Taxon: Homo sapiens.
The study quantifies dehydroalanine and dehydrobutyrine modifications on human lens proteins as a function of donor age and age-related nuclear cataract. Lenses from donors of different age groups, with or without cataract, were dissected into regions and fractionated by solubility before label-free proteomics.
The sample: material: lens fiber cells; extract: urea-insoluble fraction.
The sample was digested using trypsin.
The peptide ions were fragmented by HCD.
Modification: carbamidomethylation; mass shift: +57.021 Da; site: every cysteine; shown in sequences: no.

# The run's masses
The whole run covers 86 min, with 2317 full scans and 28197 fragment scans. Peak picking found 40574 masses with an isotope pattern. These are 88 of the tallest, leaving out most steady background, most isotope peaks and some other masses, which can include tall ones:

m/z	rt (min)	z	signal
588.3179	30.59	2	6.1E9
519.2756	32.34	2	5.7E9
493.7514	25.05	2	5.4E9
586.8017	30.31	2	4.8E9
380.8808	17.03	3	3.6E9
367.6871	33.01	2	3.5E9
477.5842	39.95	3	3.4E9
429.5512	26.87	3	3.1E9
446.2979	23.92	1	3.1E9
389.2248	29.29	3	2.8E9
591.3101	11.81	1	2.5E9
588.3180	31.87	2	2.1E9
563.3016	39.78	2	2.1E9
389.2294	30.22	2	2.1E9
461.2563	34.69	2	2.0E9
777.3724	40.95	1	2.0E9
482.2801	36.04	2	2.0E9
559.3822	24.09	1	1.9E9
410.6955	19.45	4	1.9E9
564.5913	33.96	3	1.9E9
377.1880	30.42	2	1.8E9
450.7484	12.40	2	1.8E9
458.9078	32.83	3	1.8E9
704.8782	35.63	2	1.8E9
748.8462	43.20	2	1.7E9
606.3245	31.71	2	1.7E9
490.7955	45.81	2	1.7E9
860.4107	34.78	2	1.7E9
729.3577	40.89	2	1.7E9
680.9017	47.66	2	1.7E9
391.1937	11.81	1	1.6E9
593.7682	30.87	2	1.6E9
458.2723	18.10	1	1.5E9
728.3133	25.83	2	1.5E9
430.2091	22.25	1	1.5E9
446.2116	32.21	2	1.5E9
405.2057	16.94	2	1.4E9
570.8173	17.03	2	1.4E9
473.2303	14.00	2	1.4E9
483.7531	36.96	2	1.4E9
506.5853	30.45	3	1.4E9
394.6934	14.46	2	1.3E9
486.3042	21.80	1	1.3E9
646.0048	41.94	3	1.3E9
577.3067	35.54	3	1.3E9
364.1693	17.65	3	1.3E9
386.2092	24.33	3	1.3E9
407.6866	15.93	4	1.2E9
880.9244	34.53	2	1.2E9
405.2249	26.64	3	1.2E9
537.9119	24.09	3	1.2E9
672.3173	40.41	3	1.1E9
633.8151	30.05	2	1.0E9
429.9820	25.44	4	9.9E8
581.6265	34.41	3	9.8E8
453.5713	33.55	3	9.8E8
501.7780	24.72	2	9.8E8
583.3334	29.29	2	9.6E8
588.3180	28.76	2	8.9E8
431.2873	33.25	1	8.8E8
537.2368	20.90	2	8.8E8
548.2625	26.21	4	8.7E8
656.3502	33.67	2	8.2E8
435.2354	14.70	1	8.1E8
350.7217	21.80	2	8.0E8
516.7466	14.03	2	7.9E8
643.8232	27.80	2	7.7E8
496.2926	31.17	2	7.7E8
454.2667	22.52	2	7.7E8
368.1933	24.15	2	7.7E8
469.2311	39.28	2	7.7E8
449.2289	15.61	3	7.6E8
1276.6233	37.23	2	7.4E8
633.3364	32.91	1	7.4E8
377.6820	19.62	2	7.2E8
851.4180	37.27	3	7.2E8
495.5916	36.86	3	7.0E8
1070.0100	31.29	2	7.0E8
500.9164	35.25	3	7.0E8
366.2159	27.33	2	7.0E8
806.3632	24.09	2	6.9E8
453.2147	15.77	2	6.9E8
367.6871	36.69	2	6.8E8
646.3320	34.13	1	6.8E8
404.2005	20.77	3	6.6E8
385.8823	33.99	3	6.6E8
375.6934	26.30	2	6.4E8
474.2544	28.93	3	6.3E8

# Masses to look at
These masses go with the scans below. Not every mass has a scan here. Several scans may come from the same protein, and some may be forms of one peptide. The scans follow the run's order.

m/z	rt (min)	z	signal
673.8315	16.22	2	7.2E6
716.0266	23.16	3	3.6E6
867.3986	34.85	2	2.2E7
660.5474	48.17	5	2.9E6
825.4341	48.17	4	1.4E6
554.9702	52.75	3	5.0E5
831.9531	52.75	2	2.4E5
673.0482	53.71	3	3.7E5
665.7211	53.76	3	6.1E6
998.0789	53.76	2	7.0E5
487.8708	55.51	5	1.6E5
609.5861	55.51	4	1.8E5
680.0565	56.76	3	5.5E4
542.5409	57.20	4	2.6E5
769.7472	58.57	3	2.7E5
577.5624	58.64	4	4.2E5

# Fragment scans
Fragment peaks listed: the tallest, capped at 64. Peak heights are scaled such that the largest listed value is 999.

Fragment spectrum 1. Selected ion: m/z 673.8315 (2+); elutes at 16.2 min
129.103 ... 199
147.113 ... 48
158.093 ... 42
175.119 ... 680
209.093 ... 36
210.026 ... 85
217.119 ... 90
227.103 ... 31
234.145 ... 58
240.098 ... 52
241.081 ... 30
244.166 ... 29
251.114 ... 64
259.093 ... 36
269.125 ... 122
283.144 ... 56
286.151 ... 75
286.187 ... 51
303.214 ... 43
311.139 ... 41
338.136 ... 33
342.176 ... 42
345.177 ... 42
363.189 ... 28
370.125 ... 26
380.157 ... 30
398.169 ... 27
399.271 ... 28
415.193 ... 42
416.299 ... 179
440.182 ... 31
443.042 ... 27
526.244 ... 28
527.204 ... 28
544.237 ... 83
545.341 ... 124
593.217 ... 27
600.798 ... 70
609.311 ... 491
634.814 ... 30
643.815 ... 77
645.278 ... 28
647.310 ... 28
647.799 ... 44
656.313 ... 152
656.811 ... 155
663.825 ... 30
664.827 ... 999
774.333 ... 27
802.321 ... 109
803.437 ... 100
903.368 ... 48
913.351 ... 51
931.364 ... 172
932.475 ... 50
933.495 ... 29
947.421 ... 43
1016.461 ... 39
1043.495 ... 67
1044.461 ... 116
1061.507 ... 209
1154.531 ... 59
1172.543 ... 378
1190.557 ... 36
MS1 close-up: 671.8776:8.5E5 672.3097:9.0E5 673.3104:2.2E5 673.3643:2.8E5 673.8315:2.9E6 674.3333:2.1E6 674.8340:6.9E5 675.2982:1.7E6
Best match: IHM(ox)QEM(ox)ELKR (confidence 50%); alternatively EEELRKEEER (confidence 15%); alternatively anything else (confidence 35%)
Fragment assignments, taking the likeliest candidate: 158.093 [y1-NH3]; 175.119 [y1]; 286.187 [y2-NH3]; 303.214 [y2]; 399.271 [y3-NH3]; 416.299 [y3]; 526.244 [b4]; 545.341 [y4]; 664.827 [p-H2O²⁺]; 802.321 [b6]; 903.368 [a7]; 913.351 [b7-H2O]; 931.364 [b7]; 1154.531 [b9-H2O]; 1172.543 [b9]

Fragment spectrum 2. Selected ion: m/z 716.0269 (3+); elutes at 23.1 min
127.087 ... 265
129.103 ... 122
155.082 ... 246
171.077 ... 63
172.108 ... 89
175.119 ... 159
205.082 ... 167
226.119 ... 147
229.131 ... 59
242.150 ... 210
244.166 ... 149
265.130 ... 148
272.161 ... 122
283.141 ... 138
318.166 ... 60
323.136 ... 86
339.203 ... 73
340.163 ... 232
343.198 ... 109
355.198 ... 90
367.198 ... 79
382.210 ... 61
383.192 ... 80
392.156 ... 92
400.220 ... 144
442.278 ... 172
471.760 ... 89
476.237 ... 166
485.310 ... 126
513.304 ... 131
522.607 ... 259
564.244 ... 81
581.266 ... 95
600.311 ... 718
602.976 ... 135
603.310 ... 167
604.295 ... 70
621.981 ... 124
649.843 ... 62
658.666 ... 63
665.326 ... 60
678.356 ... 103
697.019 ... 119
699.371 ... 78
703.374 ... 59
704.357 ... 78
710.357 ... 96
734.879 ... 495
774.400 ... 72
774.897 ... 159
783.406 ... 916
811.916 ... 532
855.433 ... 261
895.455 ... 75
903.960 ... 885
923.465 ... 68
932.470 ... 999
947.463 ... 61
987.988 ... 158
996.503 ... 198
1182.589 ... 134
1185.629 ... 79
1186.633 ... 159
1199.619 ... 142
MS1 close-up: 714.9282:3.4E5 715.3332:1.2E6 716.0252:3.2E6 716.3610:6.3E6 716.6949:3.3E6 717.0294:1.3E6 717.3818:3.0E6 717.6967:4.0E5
Best match: GPQGPSGPP(ox)GVP(ox)GSP(ox)GSSRPGLR (confidence 70%); alternatively anything else (confidence 30%)
Fragment assignments: 127.087 [a2]; 155.082 [b2]; 171.077 [internal P(ox)G]; 175.119 [y1]; 226.119 [internal PQ]; 265.130 [b3-H2O]; 283.141 [b3]; 323.136 [b4-NH3]; 340.163 [b4]; 367.198 [internal PP(ox)GV]; 383.192 [internal P(ox)GVP(ox)]; 442.278 [y4]; 471.760 [y9²⁺]; 564.244 [b7-NH3]; 581.266 [b7]; 600.311 [y12²⁺]; 621.981 [y20³⁺]; 649.843 [y13²⁺]; 678.356 [y14²⁺]; 697.019 [y22³⁺]; 710.357 [p-NH3³⁺]; 734.879 [y15²⁺]; 774.400 [y16-H2O²⁺]; 774.897 [y16-NH3²⁺]; 783.406 [y16²⁺]; 811.916 [y17²⁺]; 855.433 [y18²⁺]; 895.455 [y19-NH3²⁺]; 903.960 [y19²⁺]; 923.465 [y20-H2O²⁺]; 932.470 [y20²⁺]; 947.463 [b11]; 987.988 [y21-NH3²⁺]; 996.503 [y21²⁺]; 1182.589 [y12-NH3]; 1199.619 [y12]

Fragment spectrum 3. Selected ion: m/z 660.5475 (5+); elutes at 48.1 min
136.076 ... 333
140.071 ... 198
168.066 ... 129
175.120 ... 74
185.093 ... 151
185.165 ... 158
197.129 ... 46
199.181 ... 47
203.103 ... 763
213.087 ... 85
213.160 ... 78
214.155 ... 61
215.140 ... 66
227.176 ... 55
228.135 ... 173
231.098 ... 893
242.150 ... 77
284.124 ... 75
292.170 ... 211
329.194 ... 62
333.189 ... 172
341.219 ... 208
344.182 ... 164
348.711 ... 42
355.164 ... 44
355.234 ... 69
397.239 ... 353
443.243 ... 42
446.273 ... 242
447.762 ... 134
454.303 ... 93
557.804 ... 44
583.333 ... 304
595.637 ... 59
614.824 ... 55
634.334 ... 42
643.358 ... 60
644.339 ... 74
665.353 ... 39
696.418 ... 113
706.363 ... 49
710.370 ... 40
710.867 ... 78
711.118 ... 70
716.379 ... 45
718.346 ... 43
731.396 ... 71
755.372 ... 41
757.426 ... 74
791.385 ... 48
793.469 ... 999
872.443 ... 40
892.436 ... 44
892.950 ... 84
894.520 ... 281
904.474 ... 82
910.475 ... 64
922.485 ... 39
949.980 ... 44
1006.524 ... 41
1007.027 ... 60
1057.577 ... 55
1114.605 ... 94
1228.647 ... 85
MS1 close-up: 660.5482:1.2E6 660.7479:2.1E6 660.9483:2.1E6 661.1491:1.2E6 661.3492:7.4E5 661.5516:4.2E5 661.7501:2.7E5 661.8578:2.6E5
Best match: TEIVQLLLQHMAHPDAATTNGYTPLHISAR (confidence 99%)
Fragment assignments: 136.076 [immonium Y]; 175.120 [y1]; 185.165 [internal IV-CO]; 199.181 [internal LL-CO]; 203.103 [a2]; 213.087 [b2-H2O]; 213.160 [internal IV]; 214.155 [internal QL-CO]; 227.176 [internal LL]; 228.135 [internal VQ]; 231.098 [b2]; 242.150 [internal QL]; 284.124 [internal PDA]; 292.170 [y5²⁺]; 333.189 [y3]; 341.219 [internal IVQ]; 344.182 [b3]; 348.711 [y6²⁺]; 355.164 [internal PDAA]; 355.234 [internal QLL]; 397.239 [y7²⁺]; 446.273 [y4]; 447.762 [y8²⁺]; 454.303 [internal IVQL]; 557.804 [y10²⁺]; 583.333 [y5]; 595.637 [y17³⁺]; 614.824 [y11²⁺]; 665.353 [y12²⁺]; 696.418 [y6]; 793.469 [y7]; 872.443 [y24³⁺]; 892.950 [y17²⁺]; 894.520 [y8]; 1057.577 [y9]; 1114.605 [y10]; 1228.647 [y11]

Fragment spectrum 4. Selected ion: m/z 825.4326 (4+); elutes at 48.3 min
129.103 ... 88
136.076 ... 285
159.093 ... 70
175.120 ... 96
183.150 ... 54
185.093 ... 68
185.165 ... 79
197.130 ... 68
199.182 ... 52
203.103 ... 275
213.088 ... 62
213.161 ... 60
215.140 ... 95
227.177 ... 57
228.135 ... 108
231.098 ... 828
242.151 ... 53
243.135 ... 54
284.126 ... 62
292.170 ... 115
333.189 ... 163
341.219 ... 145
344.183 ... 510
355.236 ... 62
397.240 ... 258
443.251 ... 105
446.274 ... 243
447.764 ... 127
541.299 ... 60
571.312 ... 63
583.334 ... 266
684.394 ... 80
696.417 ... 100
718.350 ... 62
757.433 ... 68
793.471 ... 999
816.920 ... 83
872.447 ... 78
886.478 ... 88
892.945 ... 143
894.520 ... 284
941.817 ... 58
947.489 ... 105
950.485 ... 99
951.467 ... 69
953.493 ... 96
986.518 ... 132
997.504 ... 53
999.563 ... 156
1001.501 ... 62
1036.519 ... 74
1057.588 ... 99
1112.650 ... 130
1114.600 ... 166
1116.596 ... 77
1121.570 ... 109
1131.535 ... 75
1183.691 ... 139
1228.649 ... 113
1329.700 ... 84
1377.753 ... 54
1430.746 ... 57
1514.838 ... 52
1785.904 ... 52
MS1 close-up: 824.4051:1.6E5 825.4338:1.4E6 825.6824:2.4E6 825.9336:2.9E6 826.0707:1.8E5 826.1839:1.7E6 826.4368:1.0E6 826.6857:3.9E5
Same neutral mass as scan 3, in a different charge state and at about the same time. Recurring here: scan 3's y7²⁺, y8, y8²⁺, y9, y10, y11, y17²⁺ and y24³⁺.
Best match: TEIVQLLLQHMAHPDAATTNGYTPLHISAR (confidence 99%)
Fragment assignments: 136.076 [immonium Y]; 175.120 [y1]; 185.165 [internal IV-CO]; 199.182 [internal LL-CO]; 203.103 [a2]; 213.088 [b2-H2O]; 213.161 [internal IV]; 215.140 [internal EI-CO]; 227.177 [internal LL]; 228.135 [internal VQ]; 231.098 [b2]; 242.151 [internal QL]; 243.135 [internal EI]; 284.126 [internal PDA]; 292.170 [y5²⁺]; 333.189 [y3]; 341.219 [internal IVQ]; 344.183 [b3]; 355.236 [internal QLL]; 397.240 [y7²⁺]; 443.251 [b4]; 446.274 [y4]; 447.764 [y8²⁺]; 571.312 [b5]; 583.334 [y5]; 684.394 [b6]; 696.417 [y6]; 793.471 [y7]; 872.447 [y24³⁺]; 892.945 [y17²⁺]; 894.520 [y8]; 1057.588 [y9]; 1114.600 [y10]; 1121.570 [b21²⁺]; 1228.649 [y11]; 1329.700 [y12]; 1377.753 [b12]; 1430.746 [y13]

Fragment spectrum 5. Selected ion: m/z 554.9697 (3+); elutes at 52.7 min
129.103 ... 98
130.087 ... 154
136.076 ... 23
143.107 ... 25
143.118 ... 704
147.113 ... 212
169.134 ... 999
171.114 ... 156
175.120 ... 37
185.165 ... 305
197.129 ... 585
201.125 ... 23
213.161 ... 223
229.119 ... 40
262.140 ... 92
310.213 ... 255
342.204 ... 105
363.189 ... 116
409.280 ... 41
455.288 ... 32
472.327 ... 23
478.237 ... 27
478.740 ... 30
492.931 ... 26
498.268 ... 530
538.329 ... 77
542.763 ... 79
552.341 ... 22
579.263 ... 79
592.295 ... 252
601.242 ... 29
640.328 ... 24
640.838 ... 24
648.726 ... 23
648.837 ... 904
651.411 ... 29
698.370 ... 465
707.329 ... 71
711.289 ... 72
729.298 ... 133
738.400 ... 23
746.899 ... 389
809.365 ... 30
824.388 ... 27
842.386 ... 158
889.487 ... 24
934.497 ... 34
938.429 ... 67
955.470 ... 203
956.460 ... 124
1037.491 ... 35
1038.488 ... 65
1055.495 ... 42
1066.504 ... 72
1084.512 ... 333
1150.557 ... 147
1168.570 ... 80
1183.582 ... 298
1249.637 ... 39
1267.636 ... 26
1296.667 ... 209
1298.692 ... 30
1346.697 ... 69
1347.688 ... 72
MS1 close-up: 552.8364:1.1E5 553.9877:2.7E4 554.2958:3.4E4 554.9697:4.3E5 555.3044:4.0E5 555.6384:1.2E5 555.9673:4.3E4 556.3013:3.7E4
Best match: GLPVLVELLQSETDK, carrying a sodium ion in place of a proton (+21.982 Da) at an undetermined site (confidence 90%)
Fragment assignments: 129.103 [y1-H2O]; 130.087 [y1-NH3]; 143.118 [a2]; 147.113 [y1]; 169.134 [internal PV-CO]; 171.114 [b2]; 185.165 [internal VL-CO]; 197.129 [internal PV]; 201.125 [internal VE-CO]; 213.161 [internal VL]; 229.119 [internal VE]; 262.140 [y2]; 310.213 [internal LPV]; 342.204 [internal LVE]; 363.189 [y3]; 409.280 [internal PVLV]; 455.288 [internal LVEL]; 478.237 [y8²⁺]; 478.740 [y8²⁺ 13C]; 498.268 [y13³⁺]; 542.763 [y9²⁺]; 592.295 [y10²⁺]; 601.242 [y5]; 640.328 [y11-NH3²⁺]; 648.837 [y11²⁺]; 651.411 [internal PVLVEL]; 698.370 [y12²⁺]; 711.289 [y6-H2O]; 729.298 [y6]; 746.899 [y13²⁺]; 824.388 [y7-H2O]; 842.386 [y7]; 955.470 [y8]; 1066.504 [y9-H2O]; 1084.512 [y9]; 1183.582 [y10]; 1296.667 [y11]

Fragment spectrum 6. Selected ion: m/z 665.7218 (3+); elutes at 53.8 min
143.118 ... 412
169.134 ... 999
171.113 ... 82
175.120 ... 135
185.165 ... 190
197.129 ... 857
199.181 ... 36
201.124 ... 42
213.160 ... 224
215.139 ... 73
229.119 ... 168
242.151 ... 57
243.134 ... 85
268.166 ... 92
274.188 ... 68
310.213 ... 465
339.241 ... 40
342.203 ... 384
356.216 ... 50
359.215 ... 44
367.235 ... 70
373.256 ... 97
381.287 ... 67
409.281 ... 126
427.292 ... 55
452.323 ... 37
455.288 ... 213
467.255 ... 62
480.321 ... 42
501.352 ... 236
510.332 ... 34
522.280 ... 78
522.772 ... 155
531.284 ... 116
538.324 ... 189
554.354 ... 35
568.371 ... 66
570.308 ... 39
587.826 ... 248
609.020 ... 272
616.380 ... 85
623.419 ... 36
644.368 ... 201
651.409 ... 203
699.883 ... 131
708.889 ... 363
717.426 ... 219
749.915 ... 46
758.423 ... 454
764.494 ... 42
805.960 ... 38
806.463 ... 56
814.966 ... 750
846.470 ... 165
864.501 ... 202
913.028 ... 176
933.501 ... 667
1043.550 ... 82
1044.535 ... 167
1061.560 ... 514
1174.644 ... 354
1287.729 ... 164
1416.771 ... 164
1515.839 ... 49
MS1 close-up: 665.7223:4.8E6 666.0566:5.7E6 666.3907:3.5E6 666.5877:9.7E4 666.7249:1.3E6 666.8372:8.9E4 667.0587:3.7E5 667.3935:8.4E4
Relative to scan 5, the neutral mass is about 332.26 Da heavier. The peaks in common include that scan's b2. Moved by the same mass, divided by the ion's charge: that scan's y5 to 933.501 (y8 here), y6 to 1061.560 (y9 here), y7 to 1174.644 (y10 here), y8 to 1287.729 (y11 here), y8²⁺ to 644.368 (y11²⁺ here).
Best match: GLPVLVELLQSETDKVVR (confidence 99%)
Fragment assignments: 143.118 [a2]; 169.134 [internal PV-CO]; 171.113 [b2]; 175.120 [y1]; 185.165 [internal VL-CO]; 197.129 [internal PV]; 201.124 [internal VE-CO]; 213.160 [internal VL]; 215.139 [internal EL-CO]; 229.119 [internal VE]; 242.151 [internal LQ]; 243.134 [internal EL]; 268.166 [b3]; 274.188 [y2]; 310.213 [internal LPV]; 339.241 [a4]; 342.203 [internal LVE]; 356.216 [internal ELL]; 359.215 [y6²⁺]; 367.235 [b4]; 373.256 [y3]; 409.281 [internal PVLV]; 452.323 [a5]; 455.288 [internal LVEL]; 467.255 [y8²⁺]; 480.321 [b5]; 501.352 [y4]; 522.280 [y9-H2O²⁺]; 522.772 [y9-NH3²⁺]; 531.284 [y9²⁺]; 538.324 [internal PVLVE]; 587.826 [y10²⁺]; 609.020 [y16³⁺]; 616.380 [y5]; 644.368 [y11²⁺]; 651.409 [internal PVLVEL]; 699.883 [y12-H2O²⁺]; 708.889 [y12²⁺]; 717.426 [y6]; 749.915 [y13-NH3²⁺]; 758.423 [y13²⁺]; 805.960 [y14-H2O²⁺]; 806.463 [y14-H2O²⁺ 13C]; 814.966 [y14²⁺]; 846.470 [y7]; 864.501 [y15²⁺]; 913.028 [y16²⁺]; 933.501 [y8]; 1043.550 [y9-H2O]; 1044.535 [y9-NH3]; 1061.560 [y9]; 1174.644 [y10]; 1287.729 [y11]; 1416.771 [y12]; 1515.839 [y13]

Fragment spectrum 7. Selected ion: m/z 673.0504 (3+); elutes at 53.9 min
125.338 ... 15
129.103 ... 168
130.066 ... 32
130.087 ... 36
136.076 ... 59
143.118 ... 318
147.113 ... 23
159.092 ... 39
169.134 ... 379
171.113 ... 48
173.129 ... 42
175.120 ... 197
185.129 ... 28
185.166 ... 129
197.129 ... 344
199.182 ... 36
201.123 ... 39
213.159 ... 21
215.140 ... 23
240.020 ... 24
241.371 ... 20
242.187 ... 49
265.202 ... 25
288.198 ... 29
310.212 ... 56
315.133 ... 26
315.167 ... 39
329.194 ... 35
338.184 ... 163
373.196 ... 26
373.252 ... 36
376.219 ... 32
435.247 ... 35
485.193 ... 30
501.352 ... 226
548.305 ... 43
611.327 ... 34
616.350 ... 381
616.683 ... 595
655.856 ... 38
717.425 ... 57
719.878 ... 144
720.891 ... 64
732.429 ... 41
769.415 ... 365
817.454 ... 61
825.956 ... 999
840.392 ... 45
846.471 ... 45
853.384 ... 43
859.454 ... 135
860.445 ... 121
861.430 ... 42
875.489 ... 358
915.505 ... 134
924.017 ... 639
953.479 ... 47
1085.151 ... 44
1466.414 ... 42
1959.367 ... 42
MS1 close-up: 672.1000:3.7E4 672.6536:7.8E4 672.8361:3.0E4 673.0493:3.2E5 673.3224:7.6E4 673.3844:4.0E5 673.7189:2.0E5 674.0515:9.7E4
Against scan 6, this peptide measures about 21.99 Da heavier. Recurring here: that scan's b2, y1, y3, y4, y6 and y7. Moved by the same mass, divided by the ion's charge: scan 6's y12²⁺ to 719.878, y13²⁺ to 769.415, y14²⁺ to 825.956, y15²⁺ to 875.489, y16²⁺ to 924.017.
Best match: GLPVLVELLQSETDKVVR with a sodium ion in place of a proton (+21.982 Da); the site is not settled (confidence 90%)
Fragment assignments: 143.118 [a2]; 169.134 [internal PV-CO]; 171.113 [b2]; 175.120 [y1]; 185.166 [internal VL-CO]; 197.129 [internal PV]; 213.159 [internal VL]; 310.212 [internal LPV]; 373.252 [y3]; 501.352 [y4]; 616.350 [y16³⁺]; 616.683 [y16³⁺ 13C]; 717.425 [y6]; 719.878 [y12²⁺]; 769.415 [y13²⁺]; 825.956 [y14²⁺]; 846.471 [y7]; 875.489 [y15²⁺]; 924.017 [y16²⁺]

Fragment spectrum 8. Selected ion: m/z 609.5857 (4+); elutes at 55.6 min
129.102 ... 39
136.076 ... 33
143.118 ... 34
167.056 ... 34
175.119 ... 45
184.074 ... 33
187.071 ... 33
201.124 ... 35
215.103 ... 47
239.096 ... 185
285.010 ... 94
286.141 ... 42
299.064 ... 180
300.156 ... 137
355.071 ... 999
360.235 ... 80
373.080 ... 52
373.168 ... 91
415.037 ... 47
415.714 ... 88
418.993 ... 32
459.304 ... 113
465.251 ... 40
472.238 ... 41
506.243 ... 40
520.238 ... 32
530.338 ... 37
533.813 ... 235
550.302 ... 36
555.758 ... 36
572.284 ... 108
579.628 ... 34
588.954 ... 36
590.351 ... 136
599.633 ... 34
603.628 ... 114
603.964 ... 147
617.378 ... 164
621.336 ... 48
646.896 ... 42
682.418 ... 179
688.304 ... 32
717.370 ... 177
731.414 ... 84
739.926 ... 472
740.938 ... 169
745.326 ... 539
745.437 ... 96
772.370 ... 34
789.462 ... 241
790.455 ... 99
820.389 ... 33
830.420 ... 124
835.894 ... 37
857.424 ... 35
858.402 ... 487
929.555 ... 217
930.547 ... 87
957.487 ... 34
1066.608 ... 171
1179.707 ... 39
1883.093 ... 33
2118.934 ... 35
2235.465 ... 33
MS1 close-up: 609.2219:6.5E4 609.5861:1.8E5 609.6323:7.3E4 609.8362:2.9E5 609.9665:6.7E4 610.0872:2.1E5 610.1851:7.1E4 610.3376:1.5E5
Best match: LRECEGLVDALLHALQSAVGRK (confidence 99%)
Fragment assignments: 129.102 [y1-H2O]; 187.071 [internal EG]; 215.103 [internal VD]; 286.141 [internal VDA]; 300.156 [internal EGL]; 360.235 [y3]; 373.168 [b6²⁺]; 459.304 [y4]; 530.338 [y5]; 533.813 [y10²⁺]; 572.284 [b10²⁺]; 590.351 [y11²⁺]; 617.378 [y6]; 646.896 [y12²⁺]; 682.418 [y13²⁺]; 688.304 [b5]; 731.414 [y14-NH3²⁺]; 739.926 [y14²⁺]; 745.326 [b6]; 745.437 [y7]; 789.462 [y15²⁺]; 830.420 [a7]; 858.402 [b7]; 929.555 [y9]; 957.487 [b8]; 1066.608 [y10]; 1179.707 [y11]

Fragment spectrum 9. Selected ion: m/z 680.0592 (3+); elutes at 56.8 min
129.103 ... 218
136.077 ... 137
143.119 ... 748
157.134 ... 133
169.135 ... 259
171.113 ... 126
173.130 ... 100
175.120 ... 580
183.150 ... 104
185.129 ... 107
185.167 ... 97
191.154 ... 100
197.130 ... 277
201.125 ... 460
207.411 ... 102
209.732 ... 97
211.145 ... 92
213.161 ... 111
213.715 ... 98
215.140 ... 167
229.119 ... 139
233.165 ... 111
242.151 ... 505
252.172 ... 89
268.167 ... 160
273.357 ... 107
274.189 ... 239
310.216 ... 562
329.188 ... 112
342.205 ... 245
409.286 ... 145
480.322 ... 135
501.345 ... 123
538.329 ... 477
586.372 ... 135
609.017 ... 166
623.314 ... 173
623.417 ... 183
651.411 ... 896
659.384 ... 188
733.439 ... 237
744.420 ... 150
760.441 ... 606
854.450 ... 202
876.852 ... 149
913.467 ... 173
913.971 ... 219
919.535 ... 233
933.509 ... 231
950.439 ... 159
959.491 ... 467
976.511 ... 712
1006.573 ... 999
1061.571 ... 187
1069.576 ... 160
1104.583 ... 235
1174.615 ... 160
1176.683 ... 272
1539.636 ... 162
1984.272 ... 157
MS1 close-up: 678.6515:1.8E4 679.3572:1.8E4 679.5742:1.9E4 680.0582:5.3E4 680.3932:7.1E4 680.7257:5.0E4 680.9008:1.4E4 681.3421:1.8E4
Compared with scan 6, this peptide measures about 43.01 Da heavier. The peaks in common include that scan's b2, b3, b5, y1 and y2. Moved by the same mass: scan 6's y5 to 659.384, y6 to 760.441, y8 to 976.511, y9 to 1104.583.
Best match: GLPVLVELLQSETDK(carb)VVR (confidence 80%); alternatively anything else (confidence 20%)
Fragment assignments: 143.119 [a2]; 171.113 [b2]; 175.120 [y1]; 268.167 [b3]; 274.189 [y2]; 310.216 [internal LPV]; 342.205 [internal LVE]; 409.286 [internal PVLV]; 480.322 [b5]; 538.329 [internal PVLVE]; 651.411 [internal PVLVEL]; 659.384 [y5]; 760.441 [y6]; 959.491 [y8-NH3]; 976.511 [y8]; 1104.583 [y9]

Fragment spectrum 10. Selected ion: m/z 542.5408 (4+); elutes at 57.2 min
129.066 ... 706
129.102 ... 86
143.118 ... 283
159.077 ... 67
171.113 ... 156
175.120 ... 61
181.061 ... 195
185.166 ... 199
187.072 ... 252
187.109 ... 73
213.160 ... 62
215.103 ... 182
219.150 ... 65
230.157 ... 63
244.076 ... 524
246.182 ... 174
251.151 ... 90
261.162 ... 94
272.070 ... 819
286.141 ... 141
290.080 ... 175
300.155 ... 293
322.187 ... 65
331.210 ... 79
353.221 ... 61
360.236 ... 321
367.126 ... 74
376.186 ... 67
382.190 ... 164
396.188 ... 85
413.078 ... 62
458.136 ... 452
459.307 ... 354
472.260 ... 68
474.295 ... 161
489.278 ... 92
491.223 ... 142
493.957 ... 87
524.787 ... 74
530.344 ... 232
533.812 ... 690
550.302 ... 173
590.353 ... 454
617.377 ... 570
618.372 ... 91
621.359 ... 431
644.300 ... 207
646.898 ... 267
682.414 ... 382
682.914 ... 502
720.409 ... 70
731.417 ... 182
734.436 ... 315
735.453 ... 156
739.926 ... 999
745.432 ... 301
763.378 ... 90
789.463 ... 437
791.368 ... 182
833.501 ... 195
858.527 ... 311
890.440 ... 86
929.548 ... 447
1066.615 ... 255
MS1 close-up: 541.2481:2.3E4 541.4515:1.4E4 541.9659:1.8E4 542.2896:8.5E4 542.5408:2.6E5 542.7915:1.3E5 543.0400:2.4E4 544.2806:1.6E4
Best match: ECEGLVDALLHALQSAVGRK selected as M+1 (confidence 99%)
Fragment assignments: 129.102 [y1-H2O]; 143.118 [internal GL-CO]; 159.077 [internal SA]; 171.113 [internal GL]; 185.166 [internal LV-CO]; 187.072 [internal EG]; 187.109 [internal VD-CO]; 213.160 [internal LV]; 215.103 [internal VD]; 230.157 [y4²⁺]; 251.151 [internal LH]; 272.070 [b2-H2O]; 286.141 [internal VDA]; 290.080 [b2]; 300.155 [internal EGL]; 322.187 [internal LHA]; 360.236 [y3]; 458.136 [b4-H2O]; 459.307 [y4]; 530.344 [y5]; 533.812 [y10²⁺]; 590.353 [y11²⁺]; 617.377 [y6]; 646.898 [y12²⁺]; 682.414 [y13²⁺]; 682.914 [y13²⁺ 13C]; 731.417 [y14-NH3²⁺]; 739.926 [y14²⁺]; 745.432 [y7]; 789.463 [y15²⁺]; 858.527 [y8]; 929.548 [y9]; 1066.615 [y10]

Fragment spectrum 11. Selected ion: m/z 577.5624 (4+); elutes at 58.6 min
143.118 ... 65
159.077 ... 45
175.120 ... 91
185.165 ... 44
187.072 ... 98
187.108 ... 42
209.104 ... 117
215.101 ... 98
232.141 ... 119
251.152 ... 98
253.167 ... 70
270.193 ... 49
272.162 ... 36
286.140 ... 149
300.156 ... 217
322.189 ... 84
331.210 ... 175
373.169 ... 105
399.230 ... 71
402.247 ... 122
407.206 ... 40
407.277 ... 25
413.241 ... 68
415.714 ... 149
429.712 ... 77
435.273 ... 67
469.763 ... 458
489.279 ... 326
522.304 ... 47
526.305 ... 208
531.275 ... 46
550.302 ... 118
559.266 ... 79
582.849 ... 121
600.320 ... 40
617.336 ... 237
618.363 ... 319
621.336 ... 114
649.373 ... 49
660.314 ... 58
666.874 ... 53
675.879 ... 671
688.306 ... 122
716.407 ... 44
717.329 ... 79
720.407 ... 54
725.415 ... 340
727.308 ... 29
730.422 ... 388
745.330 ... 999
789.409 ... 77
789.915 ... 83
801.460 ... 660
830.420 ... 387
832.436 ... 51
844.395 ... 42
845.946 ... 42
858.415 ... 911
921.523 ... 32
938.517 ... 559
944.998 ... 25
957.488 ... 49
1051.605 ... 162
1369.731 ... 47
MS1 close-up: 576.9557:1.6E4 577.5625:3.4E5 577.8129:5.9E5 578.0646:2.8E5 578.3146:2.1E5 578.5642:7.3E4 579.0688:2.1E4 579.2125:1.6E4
Against scan 8, this peptide measures about 128.09 Da lighter. Shared peaks include scan 8's b5, b6, b6²⁺, b7 and b8. Shifted by that mass: that scan's y3 to 232.141 (y2 here), y4 to 331.210 (y3 here), y5 to 402.247 (y4 here), y6 to 489.279 (y5 here), y7 to 617.336 (y6 here).
Best match: LRECEGLVDALLHALQSAVGR (confidence 99%)
Fragment assignments: 159.077 [internal SA]; 175.120 [y1]; 187.072 [internal EG]; 187.108 [internal VD-CO]; 209.104 [internal HA]; 215.101 [internal VD]; 232.141 [y2]; 251.152 [internal LH]; 253.167 [b2-NH3]; 270.193 [b2]; 286.140 [internal VDA]; 300.156 [internal EGL]; 322.189 [internal LHA]; 331.210 [y3]; 373.169 [b6²⁺]; 402.247 [y4]; 413.241 [internal DALL]; 429.712 [b7²⁺]; 435.273 [internal ALLH]; 469.763 [y9²⁺]; 489.279 [y5]; 526.305 [y10²⁺]; 531.275 [a4]; 559.266 [b4]; 582.849 [y11²⁺]; 617.336 [y6]; 618.363 [y12²⁺]; 660.314 [a5]; 666.874 [y13-H2O²⁺]; 675.879 [y13²⁺]; 688.306 [b5]; 716.407 [y14-H2O²⁺]; 725.415 [y14²⁺]; 730.422 [y7]; 745.330 [b6]; 789.409 [b14²⁺]; 789.915 [b14²⁺ 13C]; 801.460 [y8]; 830.420 [a7]; 845.946 [b15²⁺]; 858.415 [b7]; 938.517 [y9]; 957.488 [b8]; 1051.605 [y10]; 1369.731 [b12]

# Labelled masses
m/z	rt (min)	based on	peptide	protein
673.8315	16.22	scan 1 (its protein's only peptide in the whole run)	IHM(ox)QEM(ox)ELKR (uncertain)	REPS1, if the peptide is right (rests on one peptide)
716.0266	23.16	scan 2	GPQGPSGPP(ox)GVP(ox)GSP(ox)GSSRPGLR (uncertain)	COL4A3, if the peptide is right
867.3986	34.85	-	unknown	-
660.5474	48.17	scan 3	TEIVQLLLQHMAHPDAATTNGYTPLHISAR	ANK2
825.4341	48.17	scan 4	TEIVQLLLQHMAHPDAATTNGYTPLHISAR	ANK2
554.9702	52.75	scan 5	GLPVLVELLQSETDK with a sodium ion in place of a proton (+21.982 Da); the site is not settled	ARVCF
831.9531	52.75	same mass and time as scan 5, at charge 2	GLPVLVELLQSETDK with a sodium ion in place of a proton (+21.982 Da); the site is not settled	ARVCF
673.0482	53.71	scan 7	GLPVLVELLQSETDKVVR plus a sodium ion in place of a proton (+21.982 Da), site not determined	ARVCF
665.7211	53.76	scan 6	GLPVLVELLQSETDKVVR	ARVCF
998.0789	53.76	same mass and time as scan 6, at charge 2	GLPVLVELLQSETDKVVR	ARVCF
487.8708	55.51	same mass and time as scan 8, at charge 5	LRECEGLVDALLHALQSAVGRK	ARVCF
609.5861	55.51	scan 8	LRECEGLVDALLHALQSAVGRK	ARVCF
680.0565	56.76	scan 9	GLPVLVELLQSETDK(carb)VVR (uncertain)	ARVCF, if the peptide is right
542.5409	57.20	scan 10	ECEGLVDALLHALQSAVGRK selected as M+1	ARVCF
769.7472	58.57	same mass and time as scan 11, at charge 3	LRECEGLVDALLHALQSAVGR	ARVCF
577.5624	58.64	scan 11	LRECEGLVDALLHALQSAVGR	ARVCF

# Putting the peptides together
- Scans 5, 6, 7, 8, 10 and 11: 5 peptides of Splicing regulator ARVCF (ARVCF, O00192). These scans cover residues 540-561 and 710-727 of its 962 residues. Scan 9 may belong here too.